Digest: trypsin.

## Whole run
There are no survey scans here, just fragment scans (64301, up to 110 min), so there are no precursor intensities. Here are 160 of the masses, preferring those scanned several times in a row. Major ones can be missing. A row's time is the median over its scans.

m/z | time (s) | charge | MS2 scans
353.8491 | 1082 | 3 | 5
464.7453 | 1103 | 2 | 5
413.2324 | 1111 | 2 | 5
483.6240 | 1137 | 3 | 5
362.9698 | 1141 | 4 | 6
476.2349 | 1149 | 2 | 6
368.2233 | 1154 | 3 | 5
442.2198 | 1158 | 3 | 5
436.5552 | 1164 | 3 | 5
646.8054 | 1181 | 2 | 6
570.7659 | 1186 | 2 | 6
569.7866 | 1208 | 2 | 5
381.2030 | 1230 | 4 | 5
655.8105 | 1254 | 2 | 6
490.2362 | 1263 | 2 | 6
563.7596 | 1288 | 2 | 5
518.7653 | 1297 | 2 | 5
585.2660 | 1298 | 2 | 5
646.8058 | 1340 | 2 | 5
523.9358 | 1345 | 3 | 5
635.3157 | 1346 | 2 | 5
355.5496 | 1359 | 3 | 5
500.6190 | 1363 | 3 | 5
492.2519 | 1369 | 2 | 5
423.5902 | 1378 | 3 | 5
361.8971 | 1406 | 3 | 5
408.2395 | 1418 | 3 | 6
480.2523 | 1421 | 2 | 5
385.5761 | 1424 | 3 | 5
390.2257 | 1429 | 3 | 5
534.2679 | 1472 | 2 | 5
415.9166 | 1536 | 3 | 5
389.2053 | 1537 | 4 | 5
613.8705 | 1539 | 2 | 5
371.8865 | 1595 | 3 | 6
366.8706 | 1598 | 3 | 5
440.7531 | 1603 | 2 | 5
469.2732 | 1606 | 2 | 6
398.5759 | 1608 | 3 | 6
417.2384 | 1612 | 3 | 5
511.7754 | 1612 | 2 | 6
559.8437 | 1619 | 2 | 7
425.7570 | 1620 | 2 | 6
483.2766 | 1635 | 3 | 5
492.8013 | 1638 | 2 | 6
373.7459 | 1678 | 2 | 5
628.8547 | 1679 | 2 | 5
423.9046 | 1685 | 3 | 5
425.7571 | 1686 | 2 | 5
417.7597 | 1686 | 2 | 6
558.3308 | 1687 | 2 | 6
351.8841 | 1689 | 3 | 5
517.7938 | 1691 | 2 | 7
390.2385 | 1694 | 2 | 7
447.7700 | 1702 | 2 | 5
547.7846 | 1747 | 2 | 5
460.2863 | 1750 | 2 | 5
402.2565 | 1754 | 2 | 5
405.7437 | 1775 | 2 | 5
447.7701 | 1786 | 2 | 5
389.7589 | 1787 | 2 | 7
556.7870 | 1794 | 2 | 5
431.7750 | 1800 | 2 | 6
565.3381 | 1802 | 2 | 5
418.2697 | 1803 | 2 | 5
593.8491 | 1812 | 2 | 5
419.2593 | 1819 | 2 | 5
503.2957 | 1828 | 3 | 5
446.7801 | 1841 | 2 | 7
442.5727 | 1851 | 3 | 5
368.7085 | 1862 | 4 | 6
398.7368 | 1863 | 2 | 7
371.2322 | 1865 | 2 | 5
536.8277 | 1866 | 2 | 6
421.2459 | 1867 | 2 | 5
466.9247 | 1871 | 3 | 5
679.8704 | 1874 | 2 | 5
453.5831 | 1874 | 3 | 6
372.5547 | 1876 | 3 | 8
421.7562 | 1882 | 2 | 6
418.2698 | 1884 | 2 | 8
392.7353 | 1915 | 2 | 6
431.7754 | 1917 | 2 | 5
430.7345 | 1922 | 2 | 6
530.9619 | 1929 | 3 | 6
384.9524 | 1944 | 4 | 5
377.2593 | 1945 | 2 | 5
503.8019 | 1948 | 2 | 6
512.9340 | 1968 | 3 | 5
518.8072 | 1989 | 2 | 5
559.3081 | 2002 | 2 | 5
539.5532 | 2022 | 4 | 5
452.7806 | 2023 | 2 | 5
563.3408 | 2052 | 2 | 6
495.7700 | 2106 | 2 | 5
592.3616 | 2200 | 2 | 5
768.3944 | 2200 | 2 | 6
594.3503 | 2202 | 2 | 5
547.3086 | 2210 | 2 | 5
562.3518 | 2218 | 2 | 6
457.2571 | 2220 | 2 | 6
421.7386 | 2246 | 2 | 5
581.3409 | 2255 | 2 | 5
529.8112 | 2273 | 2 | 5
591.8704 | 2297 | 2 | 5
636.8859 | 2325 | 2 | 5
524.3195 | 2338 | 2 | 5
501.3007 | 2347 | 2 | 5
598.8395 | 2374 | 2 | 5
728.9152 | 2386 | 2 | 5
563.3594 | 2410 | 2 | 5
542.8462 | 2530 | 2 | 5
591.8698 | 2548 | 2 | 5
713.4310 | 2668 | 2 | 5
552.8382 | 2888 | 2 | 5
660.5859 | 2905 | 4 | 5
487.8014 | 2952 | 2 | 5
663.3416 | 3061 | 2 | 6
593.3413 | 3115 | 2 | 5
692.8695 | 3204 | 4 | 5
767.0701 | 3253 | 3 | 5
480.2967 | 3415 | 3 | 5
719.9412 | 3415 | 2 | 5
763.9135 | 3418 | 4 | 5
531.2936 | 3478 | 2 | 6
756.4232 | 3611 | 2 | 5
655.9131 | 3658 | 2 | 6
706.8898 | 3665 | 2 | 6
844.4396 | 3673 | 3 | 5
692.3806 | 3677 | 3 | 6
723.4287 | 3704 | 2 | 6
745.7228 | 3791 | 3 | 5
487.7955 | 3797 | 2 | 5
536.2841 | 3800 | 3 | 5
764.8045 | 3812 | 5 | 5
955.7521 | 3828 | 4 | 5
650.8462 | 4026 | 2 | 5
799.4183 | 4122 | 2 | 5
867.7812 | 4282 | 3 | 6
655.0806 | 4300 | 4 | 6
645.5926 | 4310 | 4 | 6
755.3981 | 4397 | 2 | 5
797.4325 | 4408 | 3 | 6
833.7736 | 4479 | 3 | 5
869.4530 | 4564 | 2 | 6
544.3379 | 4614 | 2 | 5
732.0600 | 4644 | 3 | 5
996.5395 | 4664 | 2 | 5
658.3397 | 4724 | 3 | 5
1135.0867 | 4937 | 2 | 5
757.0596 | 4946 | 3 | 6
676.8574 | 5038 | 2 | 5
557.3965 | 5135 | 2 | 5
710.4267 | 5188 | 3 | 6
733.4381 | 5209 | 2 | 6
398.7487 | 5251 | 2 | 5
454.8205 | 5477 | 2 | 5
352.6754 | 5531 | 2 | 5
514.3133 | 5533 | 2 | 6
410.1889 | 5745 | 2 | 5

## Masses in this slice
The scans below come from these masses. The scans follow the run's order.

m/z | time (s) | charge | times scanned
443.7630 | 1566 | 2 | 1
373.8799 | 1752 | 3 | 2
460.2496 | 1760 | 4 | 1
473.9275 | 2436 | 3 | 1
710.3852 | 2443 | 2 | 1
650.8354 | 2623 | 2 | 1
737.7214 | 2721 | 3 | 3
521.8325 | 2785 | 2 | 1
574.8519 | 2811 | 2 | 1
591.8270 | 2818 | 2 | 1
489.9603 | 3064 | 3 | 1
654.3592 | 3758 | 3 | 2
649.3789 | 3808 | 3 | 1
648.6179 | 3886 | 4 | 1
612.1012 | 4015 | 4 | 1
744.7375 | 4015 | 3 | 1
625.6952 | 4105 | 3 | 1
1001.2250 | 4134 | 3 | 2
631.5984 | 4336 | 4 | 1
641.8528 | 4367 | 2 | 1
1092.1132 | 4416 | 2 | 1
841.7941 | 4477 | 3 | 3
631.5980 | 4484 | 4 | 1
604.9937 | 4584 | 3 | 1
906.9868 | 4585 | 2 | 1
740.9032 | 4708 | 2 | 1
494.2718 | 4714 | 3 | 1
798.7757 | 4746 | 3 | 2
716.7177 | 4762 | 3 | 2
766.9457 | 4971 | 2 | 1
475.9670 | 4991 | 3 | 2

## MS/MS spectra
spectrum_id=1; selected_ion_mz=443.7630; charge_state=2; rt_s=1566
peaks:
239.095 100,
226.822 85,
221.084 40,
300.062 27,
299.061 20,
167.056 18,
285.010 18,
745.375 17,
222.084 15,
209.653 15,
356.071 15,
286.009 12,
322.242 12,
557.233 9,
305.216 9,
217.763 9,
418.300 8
Top candidate: no reliable match

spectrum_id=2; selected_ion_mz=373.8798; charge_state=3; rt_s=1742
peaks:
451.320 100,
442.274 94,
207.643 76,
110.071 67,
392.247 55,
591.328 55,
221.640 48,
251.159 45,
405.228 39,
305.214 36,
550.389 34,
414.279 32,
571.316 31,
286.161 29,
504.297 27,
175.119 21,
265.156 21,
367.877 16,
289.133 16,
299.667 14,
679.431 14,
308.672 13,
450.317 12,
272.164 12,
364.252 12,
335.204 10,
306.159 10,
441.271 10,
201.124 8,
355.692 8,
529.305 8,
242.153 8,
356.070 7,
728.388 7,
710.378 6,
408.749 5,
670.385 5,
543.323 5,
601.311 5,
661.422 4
Top candidate: [+304.2071]-SHSVVMR
Match confidence: secure
Close rivals: n/a
Labelled peaks: 110.07 (H immonium), 175.12 (y1+), 265.16 (b2++), 289.13 (y2-NH3+), 299.67 (b3-H2O++), 305.21 (cleaved tag), 306.16 (y2+), 308.67 (b3++), 355.69 (y6-H2O++), 364.25 (a1+), 367.88 (parent-H2O+++), 392.25 (b1+), 405.23 (y3+), 504.30 (y4+), 529.31 (b2+), 591.33 (y5+), 710.38 (y6-H2O+), 728.39 (y6+)

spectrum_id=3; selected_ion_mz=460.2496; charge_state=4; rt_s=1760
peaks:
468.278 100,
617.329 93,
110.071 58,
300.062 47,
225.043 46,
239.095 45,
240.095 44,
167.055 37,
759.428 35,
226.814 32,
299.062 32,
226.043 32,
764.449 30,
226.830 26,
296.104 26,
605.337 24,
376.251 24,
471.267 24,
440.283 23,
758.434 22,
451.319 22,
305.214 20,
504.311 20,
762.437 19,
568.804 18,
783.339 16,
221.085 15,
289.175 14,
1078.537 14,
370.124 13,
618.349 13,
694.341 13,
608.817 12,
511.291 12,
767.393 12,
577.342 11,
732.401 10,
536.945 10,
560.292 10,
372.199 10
Top candidate: [+304.2071]-YHPDRNQGDK[+304.2071]
Match confidence: secure
Close rivals: n/a
Labelled peaks: 110.07 (H immonium), 305.21 (cleaved tag), 440.28 (a1+), 451.32 (y1+), 468.28 (b1+), 511.29 (y6++), 560.29 (y7-NH3++), 568.80 (y7++), 577.34 (a2+), 605.34 (b2+), 608.82 (y8-NH3++), 617.33 (y8++), 694.34 (b9++)

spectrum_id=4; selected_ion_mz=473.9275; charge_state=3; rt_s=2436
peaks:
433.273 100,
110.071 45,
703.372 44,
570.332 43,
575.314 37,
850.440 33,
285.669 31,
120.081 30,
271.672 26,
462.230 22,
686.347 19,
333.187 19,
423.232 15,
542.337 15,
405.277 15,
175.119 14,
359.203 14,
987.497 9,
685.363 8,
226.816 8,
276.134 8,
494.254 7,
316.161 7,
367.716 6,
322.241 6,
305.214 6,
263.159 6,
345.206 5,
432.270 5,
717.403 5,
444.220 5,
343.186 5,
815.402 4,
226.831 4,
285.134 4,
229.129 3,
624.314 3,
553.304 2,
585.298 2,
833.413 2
Top candidate: [+304.2071]-QHFQIESAR
Match confidence: secure
Close rivals: n/a
Labelled peaks: 110.07 (H immonium), 120.08 (F immonium), 175.12 (y1+), 229.13 (y2-NH3+), 276.13 (internal FQ), 285.13 (internal HF), 285.67 (b2++), 305.21 (cleaved tag), 316.16 (y3-NH3+), 333.19 (y3+), 343.19 (y6-H2O++), 359.20 (b3++), 405.28 (a1+), 423.23 (b4++), 433.27 (b1+), 444.22 (y4-H2O+), 462.23 (y4+), 494.25 (y8++), 542.34 (a2+), 553.30 (b2-NH3+), 570.33 (b2+), 575.31 (y5+), 685.36 (y6-H2O+), 686.35 (y6-NH3+), 703.37 (y6+), 717.40 (b3+), 833.41 (y7-NH3+), 850.44 (y7+), 987.50 (y8+)

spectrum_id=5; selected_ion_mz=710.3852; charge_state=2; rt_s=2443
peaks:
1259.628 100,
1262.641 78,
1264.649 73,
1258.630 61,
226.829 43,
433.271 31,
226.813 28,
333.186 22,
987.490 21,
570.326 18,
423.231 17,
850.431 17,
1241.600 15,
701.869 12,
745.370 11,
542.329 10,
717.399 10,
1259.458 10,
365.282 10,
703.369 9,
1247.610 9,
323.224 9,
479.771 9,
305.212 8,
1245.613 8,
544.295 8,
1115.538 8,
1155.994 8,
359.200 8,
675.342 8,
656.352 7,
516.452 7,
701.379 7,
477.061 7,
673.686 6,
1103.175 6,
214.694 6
Same neutral mass as scan 4, in a different charge state and at about the same time. Recurring here: scan 4's b1+, b2+, b3+, b4++, y3+, y6+, y7+ and y8+.
Top candidate: [+304.2071]-QHFQIESAR
Match confidence: secure
Close rivals: n/a
Labelled peaks: 305.21 (cleaved tag), 333.19 (y3+), 423.23 (b4++), 433.27 (b1+), 479.77 (b5++), 542.33 (a2+), 544.30 (b6++), 570.33 (b2+), 701.38 (parent-H2O++), 701.87 (parent-NH3++), 703.37 (y6+), 717.40 (b3+), 850.43 (y7+), 987.49 (y8+)

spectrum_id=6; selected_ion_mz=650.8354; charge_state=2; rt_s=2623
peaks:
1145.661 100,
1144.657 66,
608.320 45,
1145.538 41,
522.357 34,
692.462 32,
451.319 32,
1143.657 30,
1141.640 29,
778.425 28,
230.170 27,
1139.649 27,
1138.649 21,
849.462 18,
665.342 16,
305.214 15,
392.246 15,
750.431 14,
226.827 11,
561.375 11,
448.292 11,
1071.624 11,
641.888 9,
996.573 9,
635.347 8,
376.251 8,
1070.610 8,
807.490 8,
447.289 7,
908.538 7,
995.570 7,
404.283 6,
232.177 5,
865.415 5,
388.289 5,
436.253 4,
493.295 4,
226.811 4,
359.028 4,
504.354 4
Top candidate: [+304.2071]-MAQVNYDR
Match confidence: probable
Close rivals: n/a
Labelled peaks: 305.21 (cleaved tag), 436.25 (b1+), 635.35 (b3+), 865.42 (y7+)
Likely co-fragmented peptide: [+304.2071]-STDGIAK[+304.2071]/2 at m/z 650.39, with 451.32 (y1+), 493.30 (b2+), 522.36 (y2+), 608.32 (b3+), 665.34 (b4+), 692.46 (y4+), 778.43 (b5+), 807.49 (y5+), 849.46 (b6+), 908.54 (y6+)

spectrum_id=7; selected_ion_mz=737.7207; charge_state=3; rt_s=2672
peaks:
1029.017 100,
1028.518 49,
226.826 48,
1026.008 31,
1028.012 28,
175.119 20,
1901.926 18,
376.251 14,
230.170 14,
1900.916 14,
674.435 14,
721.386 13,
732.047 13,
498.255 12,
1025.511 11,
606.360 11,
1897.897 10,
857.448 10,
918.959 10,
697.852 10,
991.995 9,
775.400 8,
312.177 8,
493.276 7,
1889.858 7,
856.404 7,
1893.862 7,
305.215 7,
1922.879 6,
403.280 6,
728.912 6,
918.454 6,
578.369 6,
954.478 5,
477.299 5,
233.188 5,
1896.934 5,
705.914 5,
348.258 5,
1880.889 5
Top candidate: [+304.2071]-ATGEMK[+304.2071]EQTEWHR
Match confidence: secure
Close rivals: n/a
Labelled peaks: 175.12 (y1+), 305.22 (cleaved tag), 312.18 (y2+), 348.26 (a1+), 376.25 (b1+), 477.30 (b2+), 498.26 (y3+), 732.05 (parent-NH3+++), 856.40 (y6+), 857.45 (b10++), 918.45 (y12++), 918.96 (y12++ isotope)

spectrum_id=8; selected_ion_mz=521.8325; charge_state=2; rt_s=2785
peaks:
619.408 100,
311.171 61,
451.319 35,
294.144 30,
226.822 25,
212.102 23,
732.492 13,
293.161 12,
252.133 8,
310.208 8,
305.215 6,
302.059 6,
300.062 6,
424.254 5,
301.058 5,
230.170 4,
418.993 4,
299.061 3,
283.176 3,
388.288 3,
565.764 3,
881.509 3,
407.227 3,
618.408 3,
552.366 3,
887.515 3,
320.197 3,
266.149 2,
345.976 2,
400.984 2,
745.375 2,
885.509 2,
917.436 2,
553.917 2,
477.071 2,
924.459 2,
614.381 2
Top candidate: NPVIPAK[+304.2071]
Match confidence: probable
Close rivals: n/a
Labelled peaks: 212.10 (b2+), 283.18 (a3+), 293.16 (b3-H2O+), 294.14 (b3-NH3+), 305.22 (cleaved tag), 311.17 (b3+), 407.23 (b4-NH3+), 424.25 (b4+), 451.32 (y1+), 619.41 (y3+), 732.49 (y4+)

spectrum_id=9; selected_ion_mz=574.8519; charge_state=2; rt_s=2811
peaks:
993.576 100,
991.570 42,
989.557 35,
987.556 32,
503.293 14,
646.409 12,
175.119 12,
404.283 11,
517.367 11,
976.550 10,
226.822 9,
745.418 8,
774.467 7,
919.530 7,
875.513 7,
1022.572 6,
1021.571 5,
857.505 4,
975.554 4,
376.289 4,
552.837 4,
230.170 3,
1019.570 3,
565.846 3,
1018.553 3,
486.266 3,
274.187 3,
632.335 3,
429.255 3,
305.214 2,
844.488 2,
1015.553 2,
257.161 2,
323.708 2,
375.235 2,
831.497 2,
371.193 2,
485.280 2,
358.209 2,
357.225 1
Top candidate: [+304.2071]-VIEQTVR
Match confidence: secure
Close rivals: n/a
Labelled peaks: 175.12 (y1+), 257.16 (y2-NH3+), 274.19 (y2+), 305.21 (cleaved tag), 357.23 (y3-H2O+), 358.21 (y3-NH3+), 371.19 (internal IEQ), 375.24 (y3+), 376.29 (a1+), 404.28 (b1+), 485.28 (y4-H2O+), 486.27 (y4-NH3+), 503.29 (y4+), 517.37 (b2+), 565.85 (parent-H2O++), 632.34 (y5+), 646.41 (b3+), 745.42 (y6+), 774.47 (b4+), 857.51 (b5-H2O+), 875.51 (b5+)

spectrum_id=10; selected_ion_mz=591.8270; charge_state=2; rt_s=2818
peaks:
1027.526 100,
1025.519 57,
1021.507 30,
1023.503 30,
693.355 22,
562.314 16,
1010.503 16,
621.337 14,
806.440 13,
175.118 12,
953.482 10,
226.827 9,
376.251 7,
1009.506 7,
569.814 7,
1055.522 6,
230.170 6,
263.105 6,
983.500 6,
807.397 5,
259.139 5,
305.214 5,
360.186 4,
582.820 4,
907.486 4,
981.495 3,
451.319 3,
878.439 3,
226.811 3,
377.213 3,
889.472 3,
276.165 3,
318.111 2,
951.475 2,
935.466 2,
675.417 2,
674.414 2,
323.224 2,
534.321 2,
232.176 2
Top candidate: [+304.2071]-AGEMLTTR
Match confidence: secure
Close rivals: n/a
Labelled peaks: 175.12 (y1+), 259.14 (y2-NH3+), 276.17 (y2+), 305.21 (cleaved tag), 318.11 (internal GEM), 360.19 (y3-NH3+), 376.25 (b1+), 377.21 (y3+), 534.32 (a3+), 562.31 (b3+), 582.82 (parent-H2O++), 621.34 (y5+), 693.36 (b4+), 806.44 (b5+), 807.40 (y7+), 889.47 (b6-H2O+), 907.49 (b6+)

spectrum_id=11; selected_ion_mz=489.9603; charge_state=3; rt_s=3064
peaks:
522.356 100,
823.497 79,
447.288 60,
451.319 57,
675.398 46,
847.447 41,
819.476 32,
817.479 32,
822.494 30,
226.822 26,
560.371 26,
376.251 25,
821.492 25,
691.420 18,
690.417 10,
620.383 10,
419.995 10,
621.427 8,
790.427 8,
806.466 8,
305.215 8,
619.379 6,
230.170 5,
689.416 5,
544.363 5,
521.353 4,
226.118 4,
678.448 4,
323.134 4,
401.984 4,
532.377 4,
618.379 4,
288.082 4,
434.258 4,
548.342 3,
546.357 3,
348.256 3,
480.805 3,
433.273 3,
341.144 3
Top candidate: [+304.2071]-AALDN[+0.9840]GVAK[+304.2071]
Match confidence: secure
Close rivals: n/a
Labelled peaks: 288.08 (internal DN[+0.9840]G), 305.22 (cleaved tag), 348.26 (a1+), 376.25 (b1+), 447.29 (b2+), 451.32 (y1+), 522.36 (y2+), 532.38 (a3+), 560.37 (b3+), 621.43 (y3+), 675.40 (b4+), 678.45 (y4+), 790.43 (b5+), 847.45 (b6+)

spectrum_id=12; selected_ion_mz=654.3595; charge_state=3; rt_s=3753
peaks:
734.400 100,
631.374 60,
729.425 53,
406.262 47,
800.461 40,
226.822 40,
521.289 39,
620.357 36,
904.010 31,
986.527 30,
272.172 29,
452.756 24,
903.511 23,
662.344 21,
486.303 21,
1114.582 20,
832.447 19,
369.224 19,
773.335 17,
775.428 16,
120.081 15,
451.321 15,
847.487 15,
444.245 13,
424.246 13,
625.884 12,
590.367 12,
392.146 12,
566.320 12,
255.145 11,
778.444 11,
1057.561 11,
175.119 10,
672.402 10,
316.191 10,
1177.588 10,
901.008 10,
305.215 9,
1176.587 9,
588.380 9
Top candidate: [+304.2071]-SEVNLGAGEAGSVTIPR
Match confidence: secure
Close rivals: n/a
Labelled peaks: 175.12 (y1+), 255.15 (y2-NH3+), 272.17 (y2+), 305.22 (cleaved tag), 486.30 (y4+), 521.29 (b2+), 620.36 (b3+), 672.40 (y6+), 729.43 (y7+), 734.40 (b4+), 800.46 (y8+), 847.49 (b5+), 986.53 (y10+), 1057.56 (y11+), 1114.58 (y12+)
Likely co-fragmented peptide: [+304.2071]-NQDLGPFISHEMNR/3 at m/z 654.67, with 662.34 (b3+), 773.34 (y6+), 775.43 (b4+), 832.45 (b5+)

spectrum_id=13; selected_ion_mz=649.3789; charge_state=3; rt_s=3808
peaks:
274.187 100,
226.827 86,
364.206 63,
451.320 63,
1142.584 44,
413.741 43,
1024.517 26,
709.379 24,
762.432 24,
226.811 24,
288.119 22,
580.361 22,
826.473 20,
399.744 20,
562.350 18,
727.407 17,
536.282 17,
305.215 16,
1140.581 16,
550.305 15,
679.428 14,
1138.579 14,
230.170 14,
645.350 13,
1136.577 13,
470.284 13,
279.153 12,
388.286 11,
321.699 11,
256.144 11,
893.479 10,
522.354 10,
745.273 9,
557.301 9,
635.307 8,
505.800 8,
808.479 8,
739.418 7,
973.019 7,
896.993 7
Top candidate: [+304.2071]-HDIGVIAQEVEK[+304.2071]
Match confidence: secure
Close rivals: n/a
Labelled peaks: 279.15 (b2++), 305.22 (cleaved tag), 364.21 (b4++), 413.74 (b5++), 451.32 (y1+), 470.28 (b6++), 505.80 (b7++), 557.30 (b2+), 562.35 (y2-H2O+), 580.36 (y2+), 679.43 (y3+), 727.41 (b4+), 808.48 (y4+), 826.47 (b5+)

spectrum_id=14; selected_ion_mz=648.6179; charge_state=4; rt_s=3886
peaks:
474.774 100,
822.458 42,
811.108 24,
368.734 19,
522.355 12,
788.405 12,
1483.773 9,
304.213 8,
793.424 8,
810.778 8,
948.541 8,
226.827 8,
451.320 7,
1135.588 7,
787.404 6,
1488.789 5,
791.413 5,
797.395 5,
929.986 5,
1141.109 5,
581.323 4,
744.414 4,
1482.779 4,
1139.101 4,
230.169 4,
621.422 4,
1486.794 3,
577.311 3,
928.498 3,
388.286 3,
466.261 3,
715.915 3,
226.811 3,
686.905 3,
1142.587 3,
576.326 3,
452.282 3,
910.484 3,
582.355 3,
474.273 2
Top candidate: [+304.2071]-FESELSK[+304.2071]VDPDEK[+304.2071]R
Match confidence: secure
Close rivals: n/a
Labelled peaks: 304.21 (y2++), 368.73 (y3++), 452.28 (b1+), 466.26 (y5-NH3++), 474.77 (y5++), 581.32 (b2+), 797.40 (b4+), 822.46 (b9++), 910.48 (b5+), 928.50 (b11++), 948.54 (y5+)

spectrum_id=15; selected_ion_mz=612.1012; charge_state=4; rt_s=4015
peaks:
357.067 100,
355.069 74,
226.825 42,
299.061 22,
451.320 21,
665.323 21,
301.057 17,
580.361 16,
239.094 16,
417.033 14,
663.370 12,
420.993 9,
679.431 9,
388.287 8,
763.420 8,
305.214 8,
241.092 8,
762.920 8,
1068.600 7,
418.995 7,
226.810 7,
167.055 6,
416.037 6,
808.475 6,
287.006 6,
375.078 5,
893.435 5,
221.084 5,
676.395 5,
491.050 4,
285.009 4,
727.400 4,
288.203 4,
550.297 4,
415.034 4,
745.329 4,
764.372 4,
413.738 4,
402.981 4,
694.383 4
Top candidate: [+304.2071]-NMDIDK[+304.2071]QALEVEK[+304.2071]
Match confidence: secure
Close rivals: n/a
Labelled peaks: 305.21 (cleaved tag), 451.32 (y1+), 550.30 (b2+), 580.36 (y2+), 663.37 (b6++), 665.32 (b3+), 676.40 (internal DK[+304.2071]Q), 679.43 (y3+), 727.40 (b7++), 762.92 (b8++), 763.42 (b8++ isotope), 808.48 (y4+), 893.44 (b5+)

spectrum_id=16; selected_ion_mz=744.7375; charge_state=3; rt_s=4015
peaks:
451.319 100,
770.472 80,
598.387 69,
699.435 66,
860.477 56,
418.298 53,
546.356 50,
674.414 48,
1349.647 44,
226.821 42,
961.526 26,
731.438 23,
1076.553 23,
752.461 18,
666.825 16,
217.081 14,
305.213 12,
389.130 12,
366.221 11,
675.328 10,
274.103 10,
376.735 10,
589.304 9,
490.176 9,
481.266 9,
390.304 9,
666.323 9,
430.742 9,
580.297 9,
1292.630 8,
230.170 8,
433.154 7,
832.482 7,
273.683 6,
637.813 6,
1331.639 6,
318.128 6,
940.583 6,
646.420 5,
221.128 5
Top candidate: [+304.2071]-IQQGETDTDGIATFK[+304.2071]
Match confidence: secure
Close rivals: n/a
Labelled peaks: 217.08 (internal TD), 274.10 (internal TDG), 305.21 (cleaved tag), 318.13 (internal TDT), 376.74 (y4-H2O++), 389.13 (internal DTDG), 390.30 (a1+), 418.30 (b1+), 433.15 (internal TDTD), 451.32 (y1+), 546.36 (b2+), 598.39 (y2+), 646.42 (a3+), 674.41 (b3+), 699.44 (y3+), 731.44 (b4+), 752.46 (y4-H2O+), 770.47 (y4+), 832.48 (a5+), 860.48 (b5+), 940.58 (y6+), 961.53 (b6+), 1076.55 (b7+), 1292.63 (b9+), 1331.64 (b10-H2O+), 1349.65 (b10+)

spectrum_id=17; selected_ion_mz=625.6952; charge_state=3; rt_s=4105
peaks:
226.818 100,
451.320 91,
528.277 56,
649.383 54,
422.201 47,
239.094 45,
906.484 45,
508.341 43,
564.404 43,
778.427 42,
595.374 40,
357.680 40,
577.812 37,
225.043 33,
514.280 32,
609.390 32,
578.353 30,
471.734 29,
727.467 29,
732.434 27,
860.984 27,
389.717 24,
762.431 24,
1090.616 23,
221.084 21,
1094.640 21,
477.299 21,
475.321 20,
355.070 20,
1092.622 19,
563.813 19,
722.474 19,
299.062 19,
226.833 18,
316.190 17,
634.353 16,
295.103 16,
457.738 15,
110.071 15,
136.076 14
Top candidate: [+304.2071]-TATAQ[+0.9840]QLEYLK[+304.2071]
Match confidence: secure
Close rivals: n/a
Labelled peaks: 136.08 (Y immonium), 451.32 (y1+), 477.30 (b2+), 564.40 (y2+), 649.38 (b4+), 727.47 (y3+), 778.43 (b5+), 906.48 (b6+)

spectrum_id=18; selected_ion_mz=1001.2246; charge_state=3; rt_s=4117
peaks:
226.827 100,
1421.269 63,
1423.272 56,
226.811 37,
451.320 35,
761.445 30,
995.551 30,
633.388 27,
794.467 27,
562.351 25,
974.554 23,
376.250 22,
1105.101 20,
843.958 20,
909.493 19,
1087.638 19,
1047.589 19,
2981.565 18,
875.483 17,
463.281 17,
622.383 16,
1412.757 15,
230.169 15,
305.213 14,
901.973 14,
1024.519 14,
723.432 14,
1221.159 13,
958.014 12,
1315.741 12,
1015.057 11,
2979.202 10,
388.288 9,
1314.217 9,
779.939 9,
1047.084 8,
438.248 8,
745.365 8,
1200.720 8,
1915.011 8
Top candidate: [+304.2071]-ASVAQNVILN[+0.9840]ETK[+304.2071]DDATGNK[+304.2071]
Match confidence: secure
Close rivals: n/a
Labelled peaks: 305.21 (cleaved tag), 376.25 (b1+), 451.32 (y1+), 463.28 (b2+), 562.35 (b3+), 622.38 (y3+), 633.39 (b4+), 723.43 (y4+), 761.45 (b5+), 794.47 (y5+), 843.96 (y10++), 875.48 (b6+), 909.49 (y6+), 958.01 (y12++), 974.55 (b7+), 995.55 (parent-NH3+++), 1024.52 (y7+), 1047.08 (b14++), 1047.59 (b14++ isotope), 1087.64 (b8+), 1200.72 (b9+), 1315.74 (b10+), 1915.01 (y12+)

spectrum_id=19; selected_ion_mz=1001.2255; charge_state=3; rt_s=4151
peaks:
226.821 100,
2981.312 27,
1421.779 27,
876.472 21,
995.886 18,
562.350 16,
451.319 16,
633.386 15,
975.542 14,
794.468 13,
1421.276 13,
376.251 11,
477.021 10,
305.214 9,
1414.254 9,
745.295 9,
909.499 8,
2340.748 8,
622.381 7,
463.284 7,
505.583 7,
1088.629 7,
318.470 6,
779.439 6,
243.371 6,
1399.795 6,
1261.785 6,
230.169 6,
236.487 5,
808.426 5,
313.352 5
Same precursor as scan 18. A modification may sit on another residue here, which would move the fragments between the two sites. Shared peaks include scan 18's b1+, b2+, b3+, b4+, y1+, y3+, y5+ and y6+.
Top candidate: [+304.2071]-ASVAQN[+0.9840]VILNETK[+304.2071]DDATGNK[+304.2071]
Match confidence: favoured
Close rivals: [+304.2071]-ASVAQ[+0.9840]NVILNETK[+304.2071]DDATGNK[+304.2071] (outside chance)
The fragments leave the site open.
Labelled peaks for the first candidate: 305.21 (cleaved tag), 376.25 (b1+), 451.32 (y1+), 463.28 (b2+), 562.35 (b3+), 622.38 (y3+), 633.39 (b4+), 779.44 (y9++), 794.47 (y5+), 876.47 (b6+), 909.50 (y6+), 975.54 (b7+), 1088.63 (b8+)

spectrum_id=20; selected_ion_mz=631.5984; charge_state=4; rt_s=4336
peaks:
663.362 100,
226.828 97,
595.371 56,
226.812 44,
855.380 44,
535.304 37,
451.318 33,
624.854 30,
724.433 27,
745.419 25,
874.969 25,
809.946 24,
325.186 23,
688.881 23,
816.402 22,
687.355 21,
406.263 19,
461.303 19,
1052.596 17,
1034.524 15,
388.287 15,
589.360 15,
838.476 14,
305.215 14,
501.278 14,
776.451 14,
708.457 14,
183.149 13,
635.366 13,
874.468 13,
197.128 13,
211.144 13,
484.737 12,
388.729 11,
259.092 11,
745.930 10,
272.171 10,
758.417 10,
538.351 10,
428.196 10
Top candidate: [+304.2071]-TQ[+0.9840]QIEELQK[+304.2071]EWTQPR
Match confidence: secure
Close rivals: n/a
Labelled peaks: 259.09 (internal EE), 272.17 (y2+), 305.22 (cleaved tag), 406.26 (b1+), 501.28 (y4+), 535.30 (b2+), 624.85 (y7++), 635.37 (a3+), 663.36 (b3+), 687.36 (y5+), 688.88 (y8++), 745.42 (y9++), 776.45 (b4+), 809.95 (y10++), 816.40 (y6+), 874.47 (y11++), 874.97 (y11++ isotope), 1034.52 (b6+)

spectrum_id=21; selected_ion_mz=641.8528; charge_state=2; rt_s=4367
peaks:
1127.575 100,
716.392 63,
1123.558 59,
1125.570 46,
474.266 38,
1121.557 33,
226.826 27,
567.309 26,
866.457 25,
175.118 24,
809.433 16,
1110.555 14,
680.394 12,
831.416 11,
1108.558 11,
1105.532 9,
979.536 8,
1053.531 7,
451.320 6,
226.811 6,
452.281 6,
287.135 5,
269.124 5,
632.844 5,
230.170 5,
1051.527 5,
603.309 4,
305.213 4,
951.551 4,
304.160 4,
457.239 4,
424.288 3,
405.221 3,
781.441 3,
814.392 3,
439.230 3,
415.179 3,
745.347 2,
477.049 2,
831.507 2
Top candidate: [+304.2071]-FDLEGLER
Match confidence: secure
Close rivals: n/a
Labelled peaks: 175.12 (y1+), 287.14 (y2-NH3+), 304.16 (y2+), 305.21 (cleaved tag), 415.18 (internal DLEG), 424.29 (a1+), 452.28 (b1+), 457.24 (y4-NH3+), 474.27 (y4+), 567.31 (b2+), 603.31 (y5+), 632.84 (parent-H2O++), 680.39 (b3+), 716.39 (y6+), 781.44 (a4+), 809.43 (b4+), 814.39 (y7-NH3+), 831.42 (y7+), 866.46 (b5+), 951.55 (a6+), 979.54 (b6+)

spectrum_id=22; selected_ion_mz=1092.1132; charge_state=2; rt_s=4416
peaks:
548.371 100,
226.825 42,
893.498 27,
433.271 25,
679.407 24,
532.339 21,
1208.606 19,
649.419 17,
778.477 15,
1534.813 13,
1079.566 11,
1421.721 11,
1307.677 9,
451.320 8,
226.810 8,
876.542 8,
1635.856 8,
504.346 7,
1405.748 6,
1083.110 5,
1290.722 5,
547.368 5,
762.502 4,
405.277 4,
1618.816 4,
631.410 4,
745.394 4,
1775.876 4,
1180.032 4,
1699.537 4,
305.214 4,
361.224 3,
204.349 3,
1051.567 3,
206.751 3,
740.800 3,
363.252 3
Top candidate: [+304.2071]-QVFVDGEEVNLTPK[+304.2071]
Match confidence: secure
Close rivals: n/a
Labelled peaks: 305.21 (cleaved tag), 405.28 (a1+), 433.27 (b1+), 451.32 (y1+), 504.35 (a2+), 532.34 (b2+), 548.37 (y2+), 631.41 (y3-H2O+), 649.42 (y3+), 679.41 (b3+), 762.50 (y4+), 778.48 (b4+), 876.54 (y5+), 893.50 (b5+), 1051.57 (a7+), 1079.57 (b7+), 1083.11 (parent-H2O++), 1208.61 (b8+), 1290.72 (y9+), 1307.68 (b9+), 1405.75 (y10+), 1421.72 (b10+), 1534.81 (b11+), 1618.82 (b12-NH3+), 1635.86 (b12+)

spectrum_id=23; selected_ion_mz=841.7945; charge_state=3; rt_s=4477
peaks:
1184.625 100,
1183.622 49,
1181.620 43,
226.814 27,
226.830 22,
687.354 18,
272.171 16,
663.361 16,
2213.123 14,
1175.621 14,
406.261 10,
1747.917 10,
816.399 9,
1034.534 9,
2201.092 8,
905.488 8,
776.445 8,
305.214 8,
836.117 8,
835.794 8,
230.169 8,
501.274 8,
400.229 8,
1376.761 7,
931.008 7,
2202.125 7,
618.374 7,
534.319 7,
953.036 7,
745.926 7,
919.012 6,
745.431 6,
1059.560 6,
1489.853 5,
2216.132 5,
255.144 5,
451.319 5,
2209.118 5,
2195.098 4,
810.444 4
Same neutral mass as scan 20, at another charge, but 2 min later. A modification may sit on another residue here, which would move the fragments between the two sites. Shared peaks include that scan's b3+, b4+, b6+, y2+, y4+, y5+, y6+ and y9++.
Top candidate: [+304.2071]-TQQ[+0.9840]IEELQK[+304.2071]EWTQPR
Match confidence: probable
Close rivals: n/a
Labelled peaks: 255.14 (y2-NH3+), 272.17 (y2+), 305.21 (cleaved tag), 400.23 (y3+), 406.26 (b1+), 501.27 (y4+), 534.32 (b2+), 663.36 (b3+), 687.35 (y5+), 745.43 (y9++), 745.93 (y9++ isotope), 776.45 (b4+), 816.40 (y6+), 835.79 (parent-H2O+++), 836.12 (parent-NH3+++), 905.49 (b5+), 919.01 (b10++), 931.01 (y12++), 1034.53 (b6+), 1059.56 (y14++), 1376.76 (y8+), 1489.85 (y9+), 1747.92 (y11+)

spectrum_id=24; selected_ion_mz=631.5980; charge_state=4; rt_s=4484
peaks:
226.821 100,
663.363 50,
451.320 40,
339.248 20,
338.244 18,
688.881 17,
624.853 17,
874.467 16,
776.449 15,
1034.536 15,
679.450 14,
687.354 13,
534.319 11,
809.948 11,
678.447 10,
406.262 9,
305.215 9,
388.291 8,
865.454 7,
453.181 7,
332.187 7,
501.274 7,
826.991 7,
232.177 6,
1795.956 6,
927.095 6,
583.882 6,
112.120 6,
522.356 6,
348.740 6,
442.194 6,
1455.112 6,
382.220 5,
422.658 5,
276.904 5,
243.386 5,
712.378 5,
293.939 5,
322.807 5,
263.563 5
The same neutral mass as scan 23, at another charge and at about the same time. Shared peaks include that scan's b1+, b2+, b3+, b4+, b6+, y4+ and y5+.
Top candidate: [+304.2071]-TQQ[+0.9840]IEELQK[+304.2071]EWTQPR
Match confidence: probable
Close rivals: n/a
Labelled peaks: 305.22 (cleaved tag), 382.22 (y3-H2O+), 406.26 (b1+), 501.27 (y4+), 534.32 (b2+), 624.85 (y7++), 663.36 (b3+), 687.35 (y5+), 688.88 (y8++), 776.45 (b4+), 809.95 (y10++), 865.45 (y11-H2O++), 874.47 (y11++), 1034.54 (b6+)

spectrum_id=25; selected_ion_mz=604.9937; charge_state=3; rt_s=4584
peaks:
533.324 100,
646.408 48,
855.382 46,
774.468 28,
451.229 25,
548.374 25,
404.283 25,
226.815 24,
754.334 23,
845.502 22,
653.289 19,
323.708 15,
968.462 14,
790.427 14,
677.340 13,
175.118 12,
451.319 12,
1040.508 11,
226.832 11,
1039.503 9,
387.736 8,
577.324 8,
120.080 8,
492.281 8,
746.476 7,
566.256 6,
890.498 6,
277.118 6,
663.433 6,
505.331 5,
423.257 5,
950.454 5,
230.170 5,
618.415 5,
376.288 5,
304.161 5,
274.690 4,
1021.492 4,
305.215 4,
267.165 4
Top candidate: [+304.2071]-VELQALTTSDFER
Match confidence: secure
Close rivals: n/a
Labelled peaks: 120.08 (F immonium), 175.12 (y1+), 277.12 (internal FE), 304.16 (y2+), 305.22 (cleaved tag), 376.29 (a1+), 404.28 (b1+), 451.23 (y3+), 505.33 (a2+), 533.32 (b2+), 566.26 (y4+), 618.42 (a3+), 646.41 (b3+), 653.29 (y5+), 746.48 (a4+), 754.33 (y6+), 774.47 (b4+), 845.50 (b5+), 855.38 (y7+), 950.45 (y8-H2O+), 968.46 (y8+), 1021.49 (y9-H2O+), 1039.50 (y9+), 1040.51 (y9+ isotope)

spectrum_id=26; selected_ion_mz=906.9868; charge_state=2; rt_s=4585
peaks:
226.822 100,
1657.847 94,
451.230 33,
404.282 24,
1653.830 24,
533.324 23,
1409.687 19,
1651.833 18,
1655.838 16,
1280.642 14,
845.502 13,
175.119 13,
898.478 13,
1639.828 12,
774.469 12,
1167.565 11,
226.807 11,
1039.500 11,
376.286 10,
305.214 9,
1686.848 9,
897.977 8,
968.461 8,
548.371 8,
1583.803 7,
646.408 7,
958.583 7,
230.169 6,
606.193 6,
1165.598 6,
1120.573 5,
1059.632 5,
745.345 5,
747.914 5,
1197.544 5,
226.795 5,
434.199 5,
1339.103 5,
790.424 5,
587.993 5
The same neutral mass as scan 25, at another charge and at about the same time. Shared peaks include that scan's b2+, b3+, b4+, b5+, y1+, y3+, y8+ and y9+.
Top candidate: [+304.2071]-VELQALTTSDFER
Match confidence: secure
Close rivals: n/a
Labelled peaks: 175.12 (y1+), 305.21 (cleaved tag), 376.29 (a1+), 404.28 (b1+), 434.20 (y3-NH3+), 451.23 (y3+), 533.32 (b2+), 646.41 (b3+), 774.47 (b4+), 845.50 (b5+), 897.98 (parent-H2O++), 898.48 (parent-NH3++), 958.58 (b6+), 968.46 (y8+), 1039.50 (y9+), 1059.63 (b7+), 1167.57 (y10+), 1280.64 (y11+), 1409.69 (y12+)

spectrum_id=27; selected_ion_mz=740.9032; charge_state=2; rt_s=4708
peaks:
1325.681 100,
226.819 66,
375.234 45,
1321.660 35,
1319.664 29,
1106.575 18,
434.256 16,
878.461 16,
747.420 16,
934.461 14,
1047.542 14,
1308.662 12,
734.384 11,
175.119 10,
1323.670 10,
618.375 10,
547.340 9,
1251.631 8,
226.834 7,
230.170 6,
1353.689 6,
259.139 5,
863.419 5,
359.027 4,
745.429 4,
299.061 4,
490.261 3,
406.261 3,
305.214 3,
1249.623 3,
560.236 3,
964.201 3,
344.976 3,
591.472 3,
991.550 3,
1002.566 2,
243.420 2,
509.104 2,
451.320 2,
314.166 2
Top candidate: [+304.2071]-EIAEMLDVTR
Match confidence: secure
Close rivals: n/a
Labelled peaks: 175.12 (y1+), 259.14 (y2-NH3+), 305.21 (cleaved tag), 375.23 (y3+), 406.26 (a1+), 434.26 (b1+), 490.26 (y4+), 547.34 (b2+), 618.38 (b3+), 734.38 (y6+), 747.42 (b4+), 863.42 (y7+), 878.46 (b5+), 934.46 (y8+), 991.55 (b6+), 1047.54 (y9+), 1106.58 (b7+)

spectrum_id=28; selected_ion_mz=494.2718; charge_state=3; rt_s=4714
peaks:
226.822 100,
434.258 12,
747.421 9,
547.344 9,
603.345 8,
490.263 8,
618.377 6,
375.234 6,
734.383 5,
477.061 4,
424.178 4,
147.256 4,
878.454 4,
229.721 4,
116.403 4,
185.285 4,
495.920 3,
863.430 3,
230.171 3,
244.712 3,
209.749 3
Same neutral mass as scan 27, in a different charge state and at about the same time. The peaks in common include scan 27's b2+, b3+, b4+, b5+, y3+, y4+, y6+ and y7+.
Top candidate: [+304.2071]-EIAEMLDVTR
Match confidence: secure
Close rivals: n/a
Labelled peaks: 375.23 (y3+), 434.26 (b1+), 490.26 (y4+), 547.34 (b2+), 603.35 (y5+), 618.38 (b3+), 734.38 (y6+), 747.42 (b4+), 863.43 (y7+), 878.45 (b5+)

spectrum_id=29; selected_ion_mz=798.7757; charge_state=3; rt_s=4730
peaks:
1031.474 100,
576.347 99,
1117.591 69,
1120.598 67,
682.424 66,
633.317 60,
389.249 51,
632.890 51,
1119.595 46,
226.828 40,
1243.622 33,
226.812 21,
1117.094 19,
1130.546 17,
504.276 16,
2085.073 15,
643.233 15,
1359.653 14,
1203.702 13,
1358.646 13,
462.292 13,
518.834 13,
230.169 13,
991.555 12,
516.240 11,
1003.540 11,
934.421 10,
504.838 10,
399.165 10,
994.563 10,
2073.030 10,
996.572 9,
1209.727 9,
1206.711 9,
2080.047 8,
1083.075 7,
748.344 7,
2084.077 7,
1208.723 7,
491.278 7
Top candidate: [+304.2071]-GEK[+304.2071]IDIVPWDEDITR
Match confidence: secure
Close rivals: n/a
Labelled peaks: 389.25 (y3+), 399.17 (internal PWD), 462.29 (b3++), 491.28 (b2+), 504.28 (y4+), 516.24 (y8++), 518.83 (b4++), 576.35 (b5++), 632.89 (b6++), 633.32 (y5+), 643.23 (internal PWDED), 682.42 (b7++), 748.34 (y6+), 934.42 (y7+), 1003.54 (b12++), 1031.47 (y8+), 1130.55 (y9+), 1243.62 (y10+), 1358.65 (y11+), 1359.65 (y11+ isotope)

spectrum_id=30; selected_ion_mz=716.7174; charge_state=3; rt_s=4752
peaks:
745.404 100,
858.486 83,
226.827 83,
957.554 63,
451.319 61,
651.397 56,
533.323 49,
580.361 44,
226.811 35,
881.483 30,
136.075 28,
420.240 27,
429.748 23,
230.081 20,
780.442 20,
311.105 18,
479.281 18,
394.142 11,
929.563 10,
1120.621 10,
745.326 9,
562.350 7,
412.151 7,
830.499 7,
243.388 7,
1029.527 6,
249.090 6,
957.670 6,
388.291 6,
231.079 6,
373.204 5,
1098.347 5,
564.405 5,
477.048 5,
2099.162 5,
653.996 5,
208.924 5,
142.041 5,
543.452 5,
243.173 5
Top candidate: [+304.2071]-DLPDLVYM[+15.9949]TEAEK[+304.2071]
Match confidence: secure
Close rivals: n/a
Labelled peaks: 136.08 (Y immonium), 231.08 (internal M[+15.9949]T-H2O), 249.09 (internal M[+15.9949]T), 311.11 (internal YM[+15.9949]), 394.14 (internal YM[+15.9949]T-H2O), 412.15 (internal YM[+15.9949]T), 420.24 (b1+), 451.32 (y1+), 533.32 (b2+), 562.35 (y2-H2O+), 580.36 (y2+), 651.40 (y3+), 745.40 (b4+), 780.44 (y4+), 858.49 (b5+), 881.48 (y5+), 929.56 (a6+), 957.55 (b6+), 1120.62 (b7+)

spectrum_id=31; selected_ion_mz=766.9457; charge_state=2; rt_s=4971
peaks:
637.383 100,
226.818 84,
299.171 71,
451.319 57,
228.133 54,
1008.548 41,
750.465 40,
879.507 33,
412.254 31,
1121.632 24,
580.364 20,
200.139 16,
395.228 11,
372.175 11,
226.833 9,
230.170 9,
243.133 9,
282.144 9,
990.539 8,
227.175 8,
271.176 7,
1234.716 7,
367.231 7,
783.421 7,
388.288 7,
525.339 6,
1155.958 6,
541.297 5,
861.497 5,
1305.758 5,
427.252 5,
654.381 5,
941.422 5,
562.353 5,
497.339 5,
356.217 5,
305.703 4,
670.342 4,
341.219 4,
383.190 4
Top candidate: NLALLEELGEK[+304.2071]
Match confidence: secure
Close rivals: n/a
Labelled peaks: 200.14 (a2+), 227.18 (internal LL), 228.13 (b2+), 243.13 (internal LE), 271.18 (a3+), 282.14 (b3-NH3+), 299.17 (b3+), 356.22 (internal LLE), 372.18 (internal LEE), 395.23 (b4-NH3+), 412.25 (b4+), 427.25 (internal ALLE), 451.32 (y1+), 497.34 (a5+), 525.34 (b5+), 562.35 (y2-H2O+), 580.36 (y2+), 637.38 (y3+), 654.38 (b6+), 750.47 (y4+), 783.42 (b7+), 861.50 (y5-H2O+), 879.51 (y5+), 990.54 (y6-H2O+), 1008.55 (y6+), 1121.63 (y7+), 1234.72 (y8+), 1305.76 (y9+)

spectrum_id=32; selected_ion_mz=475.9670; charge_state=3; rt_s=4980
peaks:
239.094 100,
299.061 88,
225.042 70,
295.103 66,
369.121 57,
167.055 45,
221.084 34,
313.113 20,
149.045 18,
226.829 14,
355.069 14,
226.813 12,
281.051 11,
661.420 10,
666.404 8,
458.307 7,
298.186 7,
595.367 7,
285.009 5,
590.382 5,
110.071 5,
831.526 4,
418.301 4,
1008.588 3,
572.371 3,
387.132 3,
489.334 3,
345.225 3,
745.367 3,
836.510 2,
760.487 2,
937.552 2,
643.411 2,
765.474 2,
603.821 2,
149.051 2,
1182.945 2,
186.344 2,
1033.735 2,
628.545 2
Top candidate: [+304.2071]-LATAVAHLIGR
Match confidence: probable
Close rivals: n/a
Labelled peaks: 110.07 (H immonium), 298.19 (y5++), 345.23 (y3+), 418.30 (b1+), 458.31 (y4+), 489.33 (b2+), 572.37 (b3-H2O+), 590.38 (b3+), 595.37 (y5+), 643.41 (b4-H2O+), 661.42 (b4+), 666.40 (y6+), 760.49 (b5+), 765.47 (y7+), 831.53 (b6+), 836.51 (y8+), 937.55 (y9+), 1008.59 (y10+)

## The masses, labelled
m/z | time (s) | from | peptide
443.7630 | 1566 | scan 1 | unlabelled
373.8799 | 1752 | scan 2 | [+304.2071]-SHSVVMR
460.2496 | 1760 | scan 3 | [+304.2071]-YHPDRNQGDK[+304.2071]
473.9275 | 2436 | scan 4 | [+304.2071]-QHFQIESAR
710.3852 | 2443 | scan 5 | [+304.2071]-QHFQIESAR
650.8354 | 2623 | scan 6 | [+304.2071]-MAQVNYDR
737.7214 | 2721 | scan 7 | [+304.2071]-ATGEMK[+304.2071]EQTEWHR
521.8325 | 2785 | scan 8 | NPVIPAK[+304.2071]
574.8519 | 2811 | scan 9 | [+304.2071]-VIEQTVR
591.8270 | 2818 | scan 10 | [+304.2071]-AGEMLTTR
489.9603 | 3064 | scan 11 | [+304.2071]-AALDN[+0.9840]GVAK[+304.2071]
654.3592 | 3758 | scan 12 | [+304.2071]-SEVNLGAGEAGSVTIPR
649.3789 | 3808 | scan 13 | [+304.2071]-HDIGVIAQEVEK[+304.2071]
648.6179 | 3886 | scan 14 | [+304.2071]-FESELSK[+304.2071]VDPDEK[+304.2071]R
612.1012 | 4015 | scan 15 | [+304.2071]-NMDIDK[+304.2071]QALEVEK[+304.2071]
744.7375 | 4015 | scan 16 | [+304.2071]-IQQGETDTDGIATFK[+304.2071]
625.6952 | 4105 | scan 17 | [+304.2071]-TATAQ[+0.9840]QLEYLK[+304.2071]
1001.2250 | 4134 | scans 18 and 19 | [+304.2071]-ASVAQNVILN[+0.9840]ETK[+304.2071]DDATGNK[+304.2071]
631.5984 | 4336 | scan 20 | [+304.2071]-TQ[+0.9840]QIEELQK[+304.2071]EWTQPR
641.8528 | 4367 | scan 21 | [+304.2071]-FDLEGLER
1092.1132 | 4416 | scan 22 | [+304.2071]-QVFVDGEEVNLTPK[+304.2071]
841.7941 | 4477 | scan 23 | [+304.2071]-TQQ[+0.9840]IEELQK[+304.2071]EWTQPR
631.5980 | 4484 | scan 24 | [+304.2071]-TQQ[+0.9840]IEELQK[+304.2071]EWTQPR
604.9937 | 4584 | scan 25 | [+304.2071]-VELQALTTSDFER
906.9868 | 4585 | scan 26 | [+304.2071]-VELQALTTSDFER
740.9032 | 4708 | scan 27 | [+304.2071]-EIAEMLDVTR
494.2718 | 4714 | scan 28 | [+304.2071]-EIAEMLDVTR
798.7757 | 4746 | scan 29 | [+304.2071]-GEK[+304.2071]IDIVPWDEDITR
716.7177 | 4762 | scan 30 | [+304.2071]-DLPDLVYM[+15.9949]TEAEK[+304.2071]
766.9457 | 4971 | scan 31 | NLALLEELGEK[+304.2071]
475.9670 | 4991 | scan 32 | [+304.2071]-LATAVAHLIGR